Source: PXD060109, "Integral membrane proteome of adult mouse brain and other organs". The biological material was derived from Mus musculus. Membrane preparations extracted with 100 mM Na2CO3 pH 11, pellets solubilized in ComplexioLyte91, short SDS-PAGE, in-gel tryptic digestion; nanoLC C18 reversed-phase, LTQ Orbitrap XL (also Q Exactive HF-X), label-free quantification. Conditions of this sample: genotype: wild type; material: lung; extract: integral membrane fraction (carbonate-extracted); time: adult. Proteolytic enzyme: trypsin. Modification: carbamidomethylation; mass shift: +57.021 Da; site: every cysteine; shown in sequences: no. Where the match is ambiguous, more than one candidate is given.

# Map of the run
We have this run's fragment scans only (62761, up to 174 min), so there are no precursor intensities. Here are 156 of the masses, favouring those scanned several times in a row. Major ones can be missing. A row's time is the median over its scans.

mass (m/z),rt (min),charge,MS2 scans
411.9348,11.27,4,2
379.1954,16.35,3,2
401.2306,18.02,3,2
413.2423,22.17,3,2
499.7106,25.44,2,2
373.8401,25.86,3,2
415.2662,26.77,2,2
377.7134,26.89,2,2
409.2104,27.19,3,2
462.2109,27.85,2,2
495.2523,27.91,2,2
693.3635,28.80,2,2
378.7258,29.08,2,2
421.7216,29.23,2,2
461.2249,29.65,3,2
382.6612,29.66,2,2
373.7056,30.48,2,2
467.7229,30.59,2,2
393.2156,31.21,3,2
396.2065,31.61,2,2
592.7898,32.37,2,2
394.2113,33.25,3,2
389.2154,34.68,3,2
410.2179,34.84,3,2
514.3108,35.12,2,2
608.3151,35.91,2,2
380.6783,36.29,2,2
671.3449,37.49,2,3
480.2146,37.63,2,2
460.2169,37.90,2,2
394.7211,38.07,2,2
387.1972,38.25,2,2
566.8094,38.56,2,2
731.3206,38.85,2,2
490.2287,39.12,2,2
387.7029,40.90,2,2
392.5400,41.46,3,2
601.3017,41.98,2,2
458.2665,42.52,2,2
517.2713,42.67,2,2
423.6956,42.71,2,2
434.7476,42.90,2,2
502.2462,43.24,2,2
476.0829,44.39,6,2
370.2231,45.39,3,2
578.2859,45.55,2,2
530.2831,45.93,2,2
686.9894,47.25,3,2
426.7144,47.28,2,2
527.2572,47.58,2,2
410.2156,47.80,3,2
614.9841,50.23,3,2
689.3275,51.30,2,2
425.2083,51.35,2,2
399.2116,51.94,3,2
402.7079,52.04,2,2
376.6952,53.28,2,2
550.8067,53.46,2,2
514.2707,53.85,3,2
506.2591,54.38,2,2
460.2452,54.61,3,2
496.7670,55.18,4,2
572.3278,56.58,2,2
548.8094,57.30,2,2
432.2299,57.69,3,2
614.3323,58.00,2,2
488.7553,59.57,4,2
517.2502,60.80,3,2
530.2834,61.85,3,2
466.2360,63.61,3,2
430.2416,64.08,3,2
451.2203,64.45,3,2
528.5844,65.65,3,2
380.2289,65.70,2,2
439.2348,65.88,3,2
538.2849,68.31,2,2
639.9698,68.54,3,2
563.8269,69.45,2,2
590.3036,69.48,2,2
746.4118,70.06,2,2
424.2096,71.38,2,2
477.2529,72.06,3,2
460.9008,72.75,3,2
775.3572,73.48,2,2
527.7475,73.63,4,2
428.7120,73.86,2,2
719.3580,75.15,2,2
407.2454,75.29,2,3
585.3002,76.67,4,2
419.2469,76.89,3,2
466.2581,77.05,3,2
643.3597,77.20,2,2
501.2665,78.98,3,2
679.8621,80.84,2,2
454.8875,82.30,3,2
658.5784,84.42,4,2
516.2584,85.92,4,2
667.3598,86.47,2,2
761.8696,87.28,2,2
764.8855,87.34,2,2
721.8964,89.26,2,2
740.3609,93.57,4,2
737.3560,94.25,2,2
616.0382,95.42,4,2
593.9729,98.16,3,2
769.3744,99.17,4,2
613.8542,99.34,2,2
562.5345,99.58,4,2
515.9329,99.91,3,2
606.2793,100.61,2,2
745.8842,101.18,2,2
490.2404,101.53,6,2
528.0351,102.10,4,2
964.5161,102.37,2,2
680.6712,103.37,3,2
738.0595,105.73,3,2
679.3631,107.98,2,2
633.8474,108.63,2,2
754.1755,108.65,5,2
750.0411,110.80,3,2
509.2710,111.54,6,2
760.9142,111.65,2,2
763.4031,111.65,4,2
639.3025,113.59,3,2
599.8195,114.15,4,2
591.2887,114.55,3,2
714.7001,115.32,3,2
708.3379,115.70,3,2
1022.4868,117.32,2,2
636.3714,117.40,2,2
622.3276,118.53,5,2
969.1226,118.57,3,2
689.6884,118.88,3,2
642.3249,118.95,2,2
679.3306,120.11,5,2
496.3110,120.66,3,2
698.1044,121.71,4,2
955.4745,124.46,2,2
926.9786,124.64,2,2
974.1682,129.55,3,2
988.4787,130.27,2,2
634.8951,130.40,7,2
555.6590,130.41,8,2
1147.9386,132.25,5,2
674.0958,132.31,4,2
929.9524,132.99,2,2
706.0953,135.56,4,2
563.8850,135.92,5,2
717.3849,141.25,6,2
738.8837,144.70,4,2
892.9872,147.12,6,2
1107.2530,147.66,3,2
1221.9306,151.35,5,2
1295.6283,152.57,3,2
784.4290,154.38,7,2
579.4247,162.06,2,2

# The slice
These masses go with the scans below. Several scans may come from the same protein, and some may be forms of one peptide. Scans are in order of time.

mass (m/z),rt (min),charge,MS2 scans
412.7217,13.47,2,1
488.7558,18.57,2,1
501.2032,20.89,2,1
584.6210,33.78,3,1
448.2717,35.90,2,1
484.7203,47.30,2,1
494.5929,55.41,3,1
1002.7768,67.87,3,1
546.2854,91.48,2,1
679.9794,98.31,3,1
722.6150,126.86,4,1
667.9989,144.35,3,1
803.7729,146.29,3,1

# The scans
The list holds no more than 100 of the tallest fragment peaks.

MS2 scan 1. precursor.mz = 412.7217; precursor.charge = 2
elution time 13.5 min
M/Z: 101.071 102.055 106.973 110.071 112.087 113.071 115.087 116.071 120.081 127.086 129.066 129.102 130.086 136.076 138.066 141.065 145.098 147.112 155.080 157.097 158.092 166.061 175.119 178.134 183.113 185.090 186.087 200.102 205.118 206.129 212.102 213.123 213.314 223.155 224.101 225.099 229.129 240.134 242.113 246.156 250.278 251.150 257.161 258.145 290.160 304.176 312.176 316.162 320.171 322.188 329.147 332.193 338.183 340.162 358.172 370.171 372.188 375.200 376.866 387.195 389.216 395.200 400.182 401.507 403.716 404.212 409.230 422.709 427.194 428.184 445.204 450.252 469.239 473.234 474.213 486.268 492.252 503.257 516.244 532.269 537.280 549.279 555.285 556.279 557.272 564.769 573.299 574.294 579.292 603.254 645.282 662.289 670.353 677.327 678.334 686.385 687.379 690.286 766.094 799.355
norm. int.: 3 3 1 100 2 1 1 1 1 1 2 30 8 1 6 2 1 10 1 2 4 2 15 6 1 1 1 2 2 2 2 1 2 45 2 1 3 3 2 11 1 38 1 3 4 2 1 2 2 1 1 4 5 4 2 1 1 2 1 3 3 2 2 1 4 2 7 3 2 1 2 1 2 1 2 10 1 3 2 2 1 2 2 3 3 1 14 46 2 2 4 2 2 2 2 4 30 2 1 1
Hits:
#1 HLAQEAR, probability 99%
Source protein: Inositol 1,4,5-trisphosphate-gated calcium channel ITPR2 (Itpr2, Q9Z329)
Peak identities: 175.12 (y1+ +R), 246.16 (y2+ +A), 375.20 (y3+ +E), 503.26 (y4+ +Q), 574.29 (y5+ +A), 687.38 (y6+ +L), 251.15 (b2+ +HL), 322.19 (b3+ +A), 579.29 (b5+ +QE), 158.09 (y1-NH3+), 229.13 (y2-NH3+), 358.17 (y3-NH3+), 556.28 (y5-H2O+), 557.27 (y5-NH3+), 670.35 (y6-NH3+), 304.18 (b3-H2O+), 223.16 (a2+), 403.72 (precursor-H2O++), 404.21 (precursor-NH3++), 200.10 (int. AQ), 329.15 (int. AQE), 400.18 (int. AQEA), 101.07 (imm Q), 102.06 (imm E), 110.07 (imm H), 112.09 (imm R-NH3)

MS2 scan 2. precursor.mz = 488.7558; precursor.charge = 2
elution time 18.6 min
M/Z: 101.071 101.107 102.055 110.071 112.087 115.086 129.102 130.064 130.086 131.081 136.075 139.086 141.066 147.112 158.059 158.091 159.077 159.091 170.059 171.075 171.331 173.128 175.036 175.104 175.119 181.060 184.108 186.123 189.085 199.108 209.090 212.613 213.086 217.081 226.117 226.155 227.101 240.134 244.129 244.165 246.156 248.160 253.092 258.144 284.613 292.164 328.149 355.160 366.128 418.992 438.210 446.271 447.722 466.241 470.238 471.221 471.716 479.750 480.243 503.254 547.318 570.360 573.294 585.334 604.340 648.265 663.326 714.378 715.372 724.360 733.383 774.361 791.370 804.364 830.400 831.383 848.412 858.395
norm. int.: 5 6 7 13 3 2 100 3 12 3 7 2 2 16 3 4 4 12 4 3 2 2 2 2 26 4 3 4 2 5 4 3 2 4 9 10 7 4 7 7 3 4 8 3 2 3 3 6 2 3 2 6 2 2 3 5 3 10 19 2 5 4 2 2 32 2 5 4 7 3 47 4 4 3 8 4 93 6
Hits:
#1 KDEGTGTLR, probability 99%
Source protein: Talin-1 (Tln1, P26039)
Peak identities: 175.12 (y1+ +R), 446.27 (y4+ +GTL), 547.32 (y5+ +T), 604.34 (y6+ +G), 733.38 (y7+ +E), 848.41 (y8+ +D), 244.13 (b2+ +KD), 158.09 (y1-NH3+), 715.37 (y7-H2O+), 830.40 (y8-H2O+), 831.38 (y8-NH3+), 226.12 (b2-H2O+), 227.10 (b2-NH3+), 355.16 (b3-H2O+), 101.11 (a1+), 479.75 (precursor-H2O++), 480.24 (precursor-NH3++), 131.08 (int. GT-CO), 141.07 (int. GT-H2O), 159.08 (int. GT), 102.06 (imm E), 112.09 (imm R-NH3)

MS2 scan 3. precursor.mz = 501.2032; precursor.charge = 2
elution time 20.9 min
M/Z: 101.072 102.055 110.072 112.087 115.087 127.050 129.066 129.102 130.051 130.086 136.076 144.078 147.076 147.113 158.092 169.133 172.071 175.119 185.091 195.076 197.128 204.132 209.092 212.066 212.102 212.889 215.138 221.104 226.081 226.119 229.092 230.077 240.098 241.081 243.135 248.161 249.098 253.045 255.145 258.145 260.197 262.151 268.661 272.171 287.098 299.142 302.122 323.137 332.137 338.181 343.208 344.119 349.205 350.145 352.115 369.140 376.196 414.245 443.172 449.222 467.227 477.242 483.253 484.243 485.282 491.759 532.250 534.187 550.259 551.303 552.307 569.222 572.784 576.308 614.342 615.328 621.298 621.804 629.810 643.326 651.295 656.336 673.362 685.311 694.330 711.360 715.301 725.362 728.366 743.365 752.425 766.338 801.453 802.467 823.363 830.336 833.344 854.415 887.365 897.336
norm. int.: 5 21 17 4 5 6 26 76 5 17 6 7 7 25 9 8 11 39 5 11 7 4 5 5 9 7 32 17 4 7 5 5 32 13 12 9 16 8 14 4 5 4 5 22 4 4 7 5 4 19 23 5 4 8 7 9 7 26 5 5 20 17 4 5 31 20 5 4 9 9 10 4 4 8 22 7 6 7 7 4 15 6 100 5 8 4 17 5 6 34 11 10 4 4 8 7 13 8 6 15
Hits:
#1 NGDTM(ox)EYR, probability 90%
Source protein: Talin-1 (Tln1, P26039)
Peak identities: 175.12 (y1+ +R), 338.18 (y2+ +Y), 467.23 (y3+ +E), 715.30 (y5+ +TM(ox)), 830.34 (y6+ +D), 887.37 (y7+ +G), 172.07 (b2+ +NG), 287.10 (b3+ +D), 158.09 (y1-NH3+), 550.26 (y4-CH4SO+), 766.34 (y6-CH4SO+), 823.36 (y7-CH4SO+), 144.08 (a2+), 102.06 (imm E), 112.09 (imm R-NH3), 136.08 (imm Y)
Likely also present: LENNDNKPVTNSR (3+, m/z 500.92): 243.14 (b2+), 262.15 (y2+), 376.20 (y3+), 477.24 (y4+), 576.31 (y5+), 673.36 (y6+), 801.45 (y7+)

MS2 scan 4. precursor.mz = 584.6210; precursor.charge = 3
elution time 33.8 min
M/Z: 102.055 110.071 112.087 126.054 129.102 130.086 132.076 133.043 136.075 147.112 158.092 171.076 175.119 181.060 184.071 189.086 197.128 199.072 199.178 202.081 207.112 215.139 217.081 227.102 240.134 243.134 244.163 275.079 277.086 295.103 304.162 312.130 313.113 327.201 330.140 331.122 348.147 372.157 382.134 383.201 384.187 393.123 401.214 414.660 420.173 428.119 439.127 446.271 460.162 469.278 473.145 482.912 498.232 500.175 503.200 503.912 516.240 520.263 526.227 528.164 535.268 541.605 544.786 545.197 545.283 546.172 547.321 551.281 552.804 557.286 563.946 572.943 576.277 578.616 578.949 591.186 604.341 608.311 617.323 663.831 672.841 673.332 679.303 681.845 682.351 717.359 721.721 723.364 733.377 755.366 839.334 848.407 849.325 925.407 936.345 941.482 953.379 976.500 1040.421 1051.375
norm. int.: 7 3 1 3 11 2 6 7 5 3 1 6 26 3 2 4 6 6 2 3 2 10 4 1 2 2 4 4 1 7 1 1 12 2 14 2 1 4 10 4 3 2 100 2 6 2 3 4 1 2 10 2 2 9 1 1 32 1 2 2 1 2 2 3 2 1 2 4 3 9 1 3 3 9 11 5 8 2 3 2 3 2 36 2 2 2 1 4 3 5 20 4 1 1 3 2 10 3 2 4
Relative to scan 2, this peptide measures about 775.34 Da heavier. The peaks in common include scan 2's y1+, y4+, y5+, y6+, y7+ and y8+.
Hits:
#1 ELM(ox)EEKKDEGTGTLR, probability 99%
Source protein: Talin-1 (Tln1, P26039)
Peak identities: 175.12 (y1+ +R), 446.27 (y4+ +GTL), 547.32 (y5+ +T), 604.34 (y6+ +G), 733.38 (y7+ +E), 848.41 (y8+ +D), 976.50 (y9+ +K), 552.80 (y10++ +K), 617.32 (y11++ +E), 681.85 (y12++ +E), 755.37 (y13++ +M(ox)), 503.91 (y13+++), 541.61 (y14+++ +L), 243.13 (b2+ +EL), 158.09 (y1-NH3+), 608.31 (y11-H2O++), 672.84 (y12-H2O++), 673.33 (y12-NH3++), 723.36 (y13-CH4SO++), 372.16 (b3-H2O+), 102.06 (a1+), 215.14 (a2+), 578.62 (precursor-H2O+++), 578.95 (precursor-NH3+++), 112.09 (imm R-NH3), 682.35 (y12++ 13C)
Likely also present: ESNCYDPER (2+, m/z 585.23): 217.08 (b2+), 304.16 (y2+), 331.12 (b3+), 401.21 (y3+), 516.24 (y4+), 679.30 (y5+), 839.33 (y6+), 953.38 (y7+)

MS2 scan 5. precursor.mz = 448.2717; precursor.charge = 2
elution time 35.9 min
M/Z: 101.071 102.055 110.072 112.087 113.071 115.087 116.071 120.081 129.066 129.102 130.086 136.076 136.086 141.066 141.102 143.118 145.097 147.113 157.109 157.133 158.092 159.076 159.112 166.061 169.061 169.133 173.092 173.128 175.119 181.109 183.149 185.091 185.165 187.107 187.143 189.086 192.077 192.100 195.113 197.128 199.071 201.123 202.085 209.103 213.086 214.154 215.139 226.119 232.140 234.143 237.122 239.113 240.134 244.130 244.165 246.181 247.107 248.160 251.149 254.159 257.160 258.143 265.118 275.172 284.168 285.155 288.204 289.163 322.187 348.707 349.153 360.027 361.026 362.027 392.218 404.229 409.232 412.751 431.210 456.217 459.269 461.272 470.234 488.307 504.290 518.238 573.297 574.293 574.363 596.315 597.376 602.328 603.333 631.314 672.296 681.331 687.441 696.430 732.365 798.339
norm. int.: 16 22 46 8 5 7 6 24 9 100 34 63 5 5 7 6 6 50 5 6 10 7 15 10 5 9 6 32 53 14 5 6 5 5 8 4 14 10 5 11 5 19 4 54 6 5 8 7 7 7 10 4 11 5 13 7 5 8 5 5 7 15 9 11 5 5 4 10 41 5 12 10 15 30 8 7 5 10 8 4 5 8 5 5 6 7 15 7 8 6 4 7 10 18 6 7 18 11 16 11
Hits:
#1 AHILSVQK, probability 99%
Source protein: Type II inositol 1,4,5-trisphosphate 5-phosphatase (Inpp5b, Q8K337)
Peak identities: 147.11 (y1+ +K), 275.17 (y2+ +Q), 461.27 (y4+ +SV), 687.44 (y6+ +IL), 412.75 (y7++ +H), 209.10 (b2+ +AH), 322.19 (b3+ +I), 129.10 (y1-H2O+), 130.09 (y1-NH3+), 257.16 (y2-H2O+), 258.14 (y2-NH3+), 504.29 (b5-H2O+), 181.11 (a2+), 101.07 (imm Q), 110.07 (imm H)

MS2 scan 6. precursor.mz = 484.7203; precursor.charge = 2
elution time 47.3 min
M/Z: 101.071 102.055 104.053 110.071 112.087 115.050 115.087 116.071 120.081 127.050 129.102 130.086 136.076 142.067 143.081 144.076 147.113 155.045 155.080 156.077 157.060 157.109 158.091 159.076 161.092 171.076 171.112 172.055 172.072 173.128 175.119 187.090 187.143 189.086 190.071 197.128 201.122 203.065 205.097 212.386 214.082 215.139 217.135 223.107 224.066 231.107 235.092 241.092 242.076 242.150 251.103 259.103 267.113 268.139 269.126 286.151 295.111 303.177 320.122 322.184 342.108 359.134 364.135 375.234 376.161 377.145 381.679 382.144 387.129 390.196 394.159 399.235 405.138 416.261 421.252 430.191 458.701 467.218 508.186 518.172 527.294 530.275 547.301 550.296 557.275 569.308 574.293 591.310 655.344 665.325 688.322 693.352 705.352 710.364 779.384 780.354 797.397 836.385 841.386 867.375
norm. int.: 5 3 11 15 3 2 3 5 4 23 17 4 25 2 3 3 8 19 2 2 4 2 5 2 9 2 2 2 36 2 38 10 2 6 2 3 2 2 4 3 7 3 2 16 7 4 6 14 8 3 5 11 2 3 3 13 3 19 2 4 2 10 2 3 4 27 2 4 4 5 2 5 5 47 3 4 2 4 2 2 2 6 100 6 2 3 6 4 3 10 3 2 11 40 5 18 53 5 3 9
Hits:
#1 TSDDEVFR, probability 90%
Source protein: Carboxypeptidase D (Cpd, O89001)
Peak identities: 175.12 (y1+ +R), 322.18 (y2+ +F), 421.25 (y3+ +V), 550.30 (y4+ +E), 665.33 (y5+ +D), 780.35 (y6+ +D), 867.38 (y7+ +S), 189.09 (b2+ +TS), 157.11 (y1-H2O+), 158.09 (y1-NH3+), 381.68 (y6-H2O++), 171.08 (b2-H2O+), 161.09 (a2+), 102.06 (imm E), 112.09 (imm R-NH3), 120.08 (imm F)
Likely also present: GNSYMIQR (2+, m/z 484.73): 172.07 (b2+), 259.10 (b3+), 303.18 (y2+), 416.26 (y3+), 547.30 (y4+), 710.36 (y5+), 797.40 (y6+)

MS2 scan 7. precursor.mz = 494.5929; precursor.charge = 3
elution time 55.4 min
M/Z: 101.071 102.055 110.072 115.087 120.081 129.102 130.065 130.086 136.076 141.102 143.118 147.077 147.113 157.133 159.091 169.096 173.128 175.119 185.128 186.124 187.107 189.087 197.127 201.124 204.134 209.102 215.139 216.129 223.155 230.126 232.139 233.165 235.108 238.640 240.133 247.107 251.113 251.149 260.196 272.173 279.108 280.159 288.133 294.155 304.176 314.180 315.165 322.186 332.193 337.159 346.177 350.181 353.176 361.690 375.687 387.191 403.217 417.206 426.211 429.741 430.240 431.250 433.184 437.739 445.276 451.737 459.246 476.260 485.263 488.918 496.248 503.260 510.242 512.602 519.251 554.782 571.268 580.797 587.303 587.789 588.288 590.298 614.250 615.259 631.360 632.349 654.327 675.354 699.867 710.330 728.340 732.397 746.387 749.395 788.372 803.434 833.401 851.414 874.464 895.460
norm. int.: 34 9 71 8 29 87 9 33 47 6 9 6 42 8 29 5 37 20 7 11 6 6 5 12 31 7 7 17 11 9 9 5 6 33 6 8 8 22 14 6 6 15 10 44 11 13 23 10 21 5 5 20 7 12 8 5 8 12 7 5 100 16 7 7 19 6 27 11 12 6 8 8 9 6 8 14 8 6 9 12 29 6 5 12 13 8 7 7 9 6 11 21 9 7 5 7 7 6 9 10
Hits:
#1 HLAHQYTWIQGK, probability 99%
Source protein: ADP-ribosyl cyclase/cyclic ADP-ribose hydrolase 1 (Cd38, P56528)
Peak identities: 147.11 (y1+ +K), 204.13 (y2+ +G), 332.19 (y3+ +Q), 445.28 (y4+ +I), 631.36 (y5+ +W), 732.40 (y6+ +T), 895.46 (y7+ +Y), 580.80 (y9++ +HQ), 251.15 (b2+ +HL), 322.19 (b3+ +A), 459.25 (b4+ +H), 230.13 (b4++), 587.30 (b5+ +Q), 294.16 (b5++), 375.69 (b6++ +Y), 851.41 (b7+ +T), 426.21 (b7++), 519.25 (b8++ +W), 129.10 (y1-H2O+), 130.09 (y1-NH3+), 186.12 (y2-H2O+), 187.11 (y2-NH3+), 314.18 (y3-H2O+), 315.17 (y3-NH3+), 503.26 (y8-H2O++), 304.18 (b3-H2O+), 833.40 (b7-H2O+), 417.21 (b7-H2O++), 510.24 (b8-H2O++), 223.16 (a2+), 431.25 (a4+), 488.92 (precursor-NH3+++), 337.16 (int. AHQ), 101.07 (imm Q), 110.07 (imm H), 136.08 (imm Y), 159.09 (imm W)

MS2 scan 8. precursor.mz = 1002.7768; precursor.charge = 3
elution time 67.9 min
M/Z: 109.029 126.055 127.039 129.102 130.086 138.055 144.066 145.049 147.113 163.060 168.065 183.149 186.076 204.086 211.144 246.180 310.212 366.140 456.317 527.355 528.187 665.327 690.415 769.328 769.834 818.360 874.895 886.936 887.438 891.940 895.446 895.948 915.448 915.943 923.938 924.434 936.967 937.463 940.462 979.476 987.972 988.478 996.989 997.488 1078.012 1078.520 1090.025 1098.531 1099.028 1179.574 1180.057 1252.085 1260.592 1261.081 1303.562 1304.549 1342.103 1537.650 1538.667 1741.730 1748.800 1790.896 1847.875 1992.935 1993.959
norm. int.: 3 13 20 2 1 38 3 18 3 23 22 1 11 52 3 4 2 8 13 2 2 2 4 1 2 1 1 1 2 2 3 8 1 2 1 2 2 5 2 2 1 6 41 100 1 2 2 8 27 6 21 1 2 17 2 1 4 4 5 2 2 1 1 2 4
Hits:
#1 NPCN(HexNAc2Hex5)ITREDYAPLVK, probability 90%
Source protein: ADP-ribosyl cyclase/cyclic ADP-ribose hydrolase 1 (Cd38, P56528)
Peak identities: 147.11 (y1+ +K), 246.18 (y2+ +V), 456.32 (y4+ +PL), 527.36 (y5+ +A), 690.42 (y6+ +Y), 129.10 (y1-H2O+), 130.09 (y1-NH3+), 138.06 (HexNAc fragment), 144.07 (HexNAc fragment), 168.07 (HexNAc-2H2O), 186.08 (HexNAc-H2O), 204.09 (HexNAc), 366.14 (HexHexNAc), 528.19 (Hex2HexNAc), 895.45 (Y0++), 996.99 (Y1++), 1098.53 (Y2++), 183.15 (int. PL-CO), 211.14 (int. PL), 310.21 (int. PLV)

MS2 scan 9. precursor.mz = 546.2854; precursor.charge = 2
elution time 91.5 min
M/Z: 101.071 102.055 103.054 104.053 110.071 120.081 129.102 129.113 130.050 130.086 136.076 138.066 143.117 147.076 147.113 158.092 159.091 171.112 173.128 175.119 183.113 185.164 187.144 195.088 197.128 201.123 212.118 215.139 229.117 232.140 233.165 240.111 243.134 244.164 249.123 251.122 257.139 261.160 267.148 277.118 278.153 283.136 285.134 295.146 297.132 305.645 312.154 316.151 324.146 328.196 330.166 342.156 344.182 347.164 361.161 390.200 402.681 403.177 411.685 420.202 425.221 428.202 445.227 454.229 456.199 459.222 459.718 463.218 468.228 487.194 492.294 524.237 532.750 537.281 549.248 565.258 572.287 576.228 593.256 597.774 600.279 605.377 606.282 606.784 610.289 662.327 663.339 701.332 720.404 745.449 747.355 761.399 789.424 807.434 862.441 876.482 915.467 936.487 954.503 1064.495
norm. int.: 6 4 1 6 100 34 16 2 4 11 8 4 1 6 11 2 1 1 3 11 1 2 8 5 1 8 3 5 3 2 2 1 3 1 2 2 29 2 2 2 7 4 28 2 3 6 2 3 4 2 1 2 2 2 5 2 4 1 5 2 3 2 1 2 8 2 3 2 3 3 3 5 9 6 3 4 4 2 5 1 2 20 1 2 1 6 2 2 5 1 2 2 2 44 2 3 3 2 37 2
Hits:
#1 HFSDIFLGR, probability 99%
Source protein: ADP-ribosyl cyclase/cyclic ADP-ribose hydrolase 1 (Cd38, P56528)
Peak identities: 175.12 (y1+ +R), 232.14 (y2+ +G), 492.29 (y4+ +FL), 605.38 (y5+ +I), 720.40 (y6+ +D), 807.43 (y7+ +S), 954.50 (y8+ +F), 285.13 (b2+ +HF), 487.19 (b4+ +SD), 600.28 (b5+ +I), 158.09 (y1-NH3+), 328.20 (y3-NH3+), 789.42 (y7-H2O+), 936.49 (y8-H2O+), 257.14 (a2+), 537.28 (precursor-H2O++), 143.12 (int. LG-CO), 171.11 (int. LG), 201.12 (int. DI-CO), 229.12 (int. DI), 233.17 (int. IF-CO), 261.16 (int. IF), 316.15 (int. SDI), 463.22 (int. FSDI), 110.07 (imm H), 120.08 (imm F), 129.11 (imm R)
Likely also present: HGFNHQTLEFFMK (3+, m/z 545.93): 147.11 (y1+), 195.09 (b2+), 278.15 (y2+), 342.16 (b3+), 425.22 (y3+), 456.20 (b4+), 572.29 (y4+), 593.26 (b5+), 701.33 (y5+), 915.47 (y7+), 1064.50 (b9+)

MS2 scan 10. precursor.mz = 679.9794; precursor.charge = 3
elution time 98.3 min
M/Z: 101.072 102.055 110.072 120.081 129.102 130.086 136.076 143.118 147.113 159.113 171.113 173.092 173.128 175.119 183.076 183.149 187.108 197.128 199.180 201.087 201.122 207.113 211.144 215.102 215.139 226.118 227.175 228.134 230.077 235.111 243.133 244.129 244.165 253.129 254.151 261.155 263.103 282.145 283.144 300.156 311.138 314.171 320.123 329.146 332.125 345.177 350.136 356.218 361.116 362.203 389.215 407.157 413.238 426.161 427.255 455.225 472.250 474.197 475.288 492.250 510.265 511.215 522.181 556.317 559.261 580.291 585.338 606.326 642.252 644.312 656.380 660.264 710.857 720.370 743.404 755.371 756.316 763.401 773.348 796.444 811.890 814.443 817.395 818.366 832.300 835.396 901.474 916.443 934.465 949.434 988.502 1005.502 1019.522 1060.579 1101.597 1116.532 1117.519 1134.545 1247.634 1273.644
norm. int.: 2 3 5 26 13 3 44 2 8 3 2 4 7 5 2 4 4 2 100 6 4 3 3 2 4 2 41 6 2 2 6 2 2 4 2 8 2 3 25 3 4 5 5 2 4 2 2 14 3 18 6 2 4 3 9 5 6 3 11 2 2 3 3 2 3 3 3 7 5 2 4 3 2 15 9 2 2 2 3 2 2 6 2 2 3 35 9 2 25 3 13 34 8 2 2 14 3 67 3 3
Hits: no confident match

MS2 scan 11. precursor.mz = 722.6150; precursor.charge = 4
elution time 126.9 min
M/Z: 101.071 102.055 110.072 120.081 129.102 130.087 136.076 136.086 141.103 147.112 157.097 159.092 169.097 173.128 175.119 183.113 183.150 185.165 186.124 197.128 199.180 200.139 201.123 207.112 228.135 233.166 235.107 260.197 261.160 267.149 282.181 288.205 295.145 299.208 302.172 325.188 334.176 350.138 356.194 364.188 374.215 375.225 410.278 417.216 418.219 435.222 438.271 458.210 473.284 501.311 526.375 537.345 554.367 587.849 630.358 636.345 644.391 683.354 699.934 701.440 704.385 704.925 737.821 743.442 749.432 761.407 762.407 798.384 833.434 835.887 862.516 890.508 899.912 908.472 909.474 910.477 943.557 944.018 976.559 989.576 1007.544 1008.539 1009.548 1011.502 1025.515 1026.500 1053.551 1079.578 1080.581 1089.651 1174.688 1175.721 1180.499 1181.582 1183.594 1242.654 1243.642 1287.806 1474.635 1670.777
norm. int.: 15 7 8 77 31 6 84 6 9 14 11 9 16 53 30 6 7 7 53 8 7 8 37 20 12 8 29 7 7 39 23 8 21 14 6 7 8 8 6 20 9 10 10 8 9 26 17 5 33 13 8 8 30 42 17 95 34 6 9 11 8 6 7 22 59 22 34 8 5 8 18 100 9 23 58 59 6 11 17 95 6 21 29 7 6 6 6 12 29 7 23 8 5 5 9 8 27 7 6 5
Hits:
#1 FFYSDQNVDSRDPVQLNLLYVQAR, probability 99%
Source protein: Talin-1 (Tln1, P26039) (or a close relative)
Peak identities: 175.12 (y1+ +R), 374.22 (y3+ +QA), 473.28 (y4+ +V), 636.35 (y5+ +Y), 749.43 (y6+ +L), 375.23 (y6++), 862.52 (y7+ +L), 976.56 (y8+ +N), 1089.65 (y9+ +L), 944.02 (y16++), 295.15 (b2+ +FF), 458.21 (b3+ +Y), 1474.64 (b12+), 737.82 (b12++), 1670.78 (b14+ +PV), 835.89 (b14++), 899.91 (b15++ +Q), 267.15 (a2+), 325.19 (int. PVQ), 356.19 (int. QLN), 438.27 (int. PVQL), 101.07 (imm Q), 120.08 (imm F), 136.08 (imm Y)
Likely also present: SIYAVFGSEIDLK (2+, m/z 721.38): 147.11 (y1+), 201.12 (b2+), 260.20 (y2+), 364.19 (b3+), 704.39 (y6+), 761.41 (y7+), 908.47 (y8+), 1007.54 (y9+)

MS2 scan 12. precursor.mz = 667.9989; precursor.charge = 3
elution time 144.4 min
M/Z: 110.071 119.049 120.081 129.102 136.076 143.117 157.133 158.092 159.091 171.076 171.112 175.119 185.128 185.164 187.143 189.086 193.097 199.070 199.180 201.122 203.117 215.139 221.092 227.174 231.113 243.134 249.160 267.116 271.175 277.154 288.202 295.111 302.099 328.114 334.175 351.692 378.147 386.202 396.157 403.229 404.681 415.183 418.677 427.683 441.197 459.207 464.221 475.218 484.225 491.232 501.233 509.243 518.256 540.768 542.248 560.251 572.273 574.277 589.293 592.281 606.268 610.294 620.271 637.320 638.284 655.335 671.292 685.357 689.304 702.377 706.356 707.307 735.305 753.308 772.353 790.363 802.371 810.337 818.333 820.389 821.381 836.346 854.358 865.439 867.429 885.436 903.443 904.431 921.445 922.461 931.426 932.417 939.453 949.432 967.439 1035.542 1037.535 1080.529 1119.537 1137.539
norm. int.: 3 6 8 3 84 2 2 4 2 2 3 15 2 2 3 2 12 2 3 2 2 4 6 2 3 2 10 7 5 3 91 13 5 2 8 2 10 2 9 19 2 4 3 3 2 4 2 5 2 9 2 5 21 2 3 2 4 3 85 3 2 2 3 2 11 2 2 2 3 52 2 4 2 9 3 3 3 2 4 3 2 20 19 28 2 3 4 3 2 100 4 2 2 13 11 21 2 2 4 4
Hits:
#1 M(ox)FTLEDTLLGYIADDLR, probability 99%
Source protein: ADP-ribosyl cyclase/cyclic ADP-ribose hydrolase 1 (Cd38, P56528)
Peak identities: 175.12 (y1+ +R), 288.20 (y2+ +L), 403.23 (y3+ +D), 518.26 (y4+ +D), 589.29 (y5+ +A), 702.38 (y6+ +I), 351.69 (y6++), 865.44 (y7+ +Y), 922.46 (y8+ +G), 1035.54 (y9+ +L), 295.11 (b2+ +M(ox)F), 396.16 (b3+ +T), 509.24 (b4+ +L), 638.28 (b5+ +E), 753.31 (b6+ +D), 854.36 (b7+ +T), 967.44 (b8+ +L), 1080.53 (b9+ +L), 1137.54 (b10+ +G), 158.09 (y1-NH3+), 271.18 (y2-NH3+), 386.20 (y3-NH3+), 501.23 (y4-NH3+), 231.11 (b2-CH4SO+), 378.15 (b3-H2O+), 491.23 (b4-H2O+), 620.27 (b5-H2O+), 735.31 (b6-H2O+), 790.36 (b7-CH4SO+), 836.35 (b7-H2O+), 903.44 (b8-CH4SO+), 949.43 (b8-H2O+), 1119.54 (b10-H2O+), 267.12 (a2+), 939.45 (a8+), 143.12 (int. LG-CO), 157.13 (int. IA-CO), 171.11 (int. LG), 185.13 (int. IA), 187.14 (int. TL-CO), 193.10 (int. GY-CO), 199.18 (int. LL-CO), 215.14 (int. TL), 221.09 (int. GY), 227.17 (int. LL), 243.13 (int. LE), 249.16 (int. YI-CO), 277.15 (int. YI), 302.10 (int. ADD), 334.18 (int. LGY), 415.18 (int. IADD), 459.21 (int. TLED), 120.08 (imm F), 136.08 (imm Y)

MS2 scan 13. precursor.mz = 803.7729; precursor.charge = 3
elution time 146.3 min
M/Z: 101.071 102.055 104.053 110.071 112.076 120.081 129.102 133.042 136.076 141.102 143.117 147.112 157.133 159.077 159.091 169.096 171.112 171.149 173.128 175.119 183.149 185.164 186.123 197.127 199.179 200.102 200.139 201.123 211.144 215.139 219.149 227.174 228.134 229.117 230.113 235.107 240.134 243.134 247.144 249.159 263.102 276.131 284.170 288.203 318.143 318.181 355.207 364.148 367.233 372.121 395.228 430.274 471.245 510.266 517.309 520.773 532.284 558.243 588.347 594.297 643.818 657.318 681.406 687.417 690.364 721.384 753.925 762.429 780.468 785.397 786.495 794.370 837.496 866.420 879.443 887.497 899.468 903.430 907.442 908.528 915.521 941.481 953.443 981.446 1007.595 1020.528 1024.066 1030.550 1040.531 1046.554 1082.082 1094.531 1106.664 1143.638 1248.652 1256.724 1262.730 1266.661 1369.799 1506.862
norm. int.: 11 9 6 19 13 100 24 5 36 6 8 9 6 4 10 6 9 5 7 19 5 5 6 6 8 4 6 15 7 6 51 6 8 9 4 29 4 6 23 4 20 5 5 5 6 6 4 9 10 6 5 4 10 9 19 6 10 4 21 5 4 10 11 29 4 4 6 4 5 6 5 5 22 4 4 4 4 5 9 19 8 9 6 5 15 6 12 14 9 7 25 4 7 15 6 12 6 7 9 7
Hits:
#1 FVADEELVHLLLDEVVASAALR, probability 99%
Source protein: Vacuolar protein sorting-associated protein 51 homolog (Vps51, Q3UVL4)
Peak identities: 175.12 (y1+ +R), 288.20 (y2+ +L), 430.27 (y4+ +AA), 517.31 (y5+ +S), 588.35 (y6+ +A), 687.42 (y7+ +V), 786.50 (y8+ +V), 915.52 (y9+ +E), 1030.55 (y10+ +D), 1143.64 (y11+ +L), 1256.72 (y12+ +L), 1369.80 (y13+ +L), 1506.86 (y14+ +H), 753.93 (y14++), 1046.55 (y19++), 1082.08 (y20++ +A), 247.14 (b2+ +FV), 318.18 (b3+ +A), 903.43 (b8+), 1266.66 (b11+ +HLL), 1248.65 (b11-H2O+), 219.15 (a2+), 143.12 (int. VA-CO), 159.08 (int. AS), 171.11 (int. VA), 199.18 (int. LL-CO), 201.12 (int. LD-CO), 215.14 (int. EL-CO), 227.17 (int. LL), 229.12 (int. LD), 230.11 (int. ASA), 243.13 (int. EL), 471.25 (int. EELV), 102.06 (imm E), 110.07 (imm H), 120.08 (imm F)

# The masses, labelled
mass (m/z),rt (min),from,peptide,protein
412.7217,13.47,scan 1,HLAQEAR,Itpr2
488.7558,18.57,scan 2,KDEGTGTLR,Tln1
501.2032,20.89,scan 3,NGDTM(ox)EYR,Tln1
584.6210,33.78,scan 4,ELM(ox)EEKKDEGTGTLR,Tln1
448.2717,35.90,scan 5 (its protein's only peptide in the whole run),AHILSVQK,Inpp5b (rests on one peptide)
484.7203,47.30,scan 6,TSDDEVFR,Cpd
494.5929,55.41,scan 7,HLAHQYTWIQGK,Cd38
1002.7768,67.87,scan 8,NPCN(HexNAc2Hex5)ITREDYAPLVK,Cd38
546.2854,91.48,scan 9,HFSDIFLGR,Cd38
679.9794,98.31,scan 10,unassigned,-
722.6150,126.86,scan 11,FFYSDQNVDSRDPVQLNLLYVQAR,Tln1 (or a close relative)
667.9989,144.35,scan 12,M(ox)FTLEDTLLGYIADDLR,Cd38
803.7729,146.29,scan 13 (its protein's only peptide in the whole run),FVADEELVHLLLDEVVASAALR,Vps51 (rests on one peptide)

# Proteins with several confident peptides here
- Scans 2, 3, 4 and 11: 4 peptides of Talin-1 (Tln1, P26039). These scans cover residues 75-82, 132-146 and 197-220 of its 2541 residues. 1 of the peptides could also come from a close relative.
- Scans 7, 8, 9 and 12: 4 peptides of ADP-ribosyl cyclase/cyclic ADP-ribose hydrolase 1 (Cd38, P56528). These scans cover residues 61-69, 101-115 and 134-162 of its 304 residues.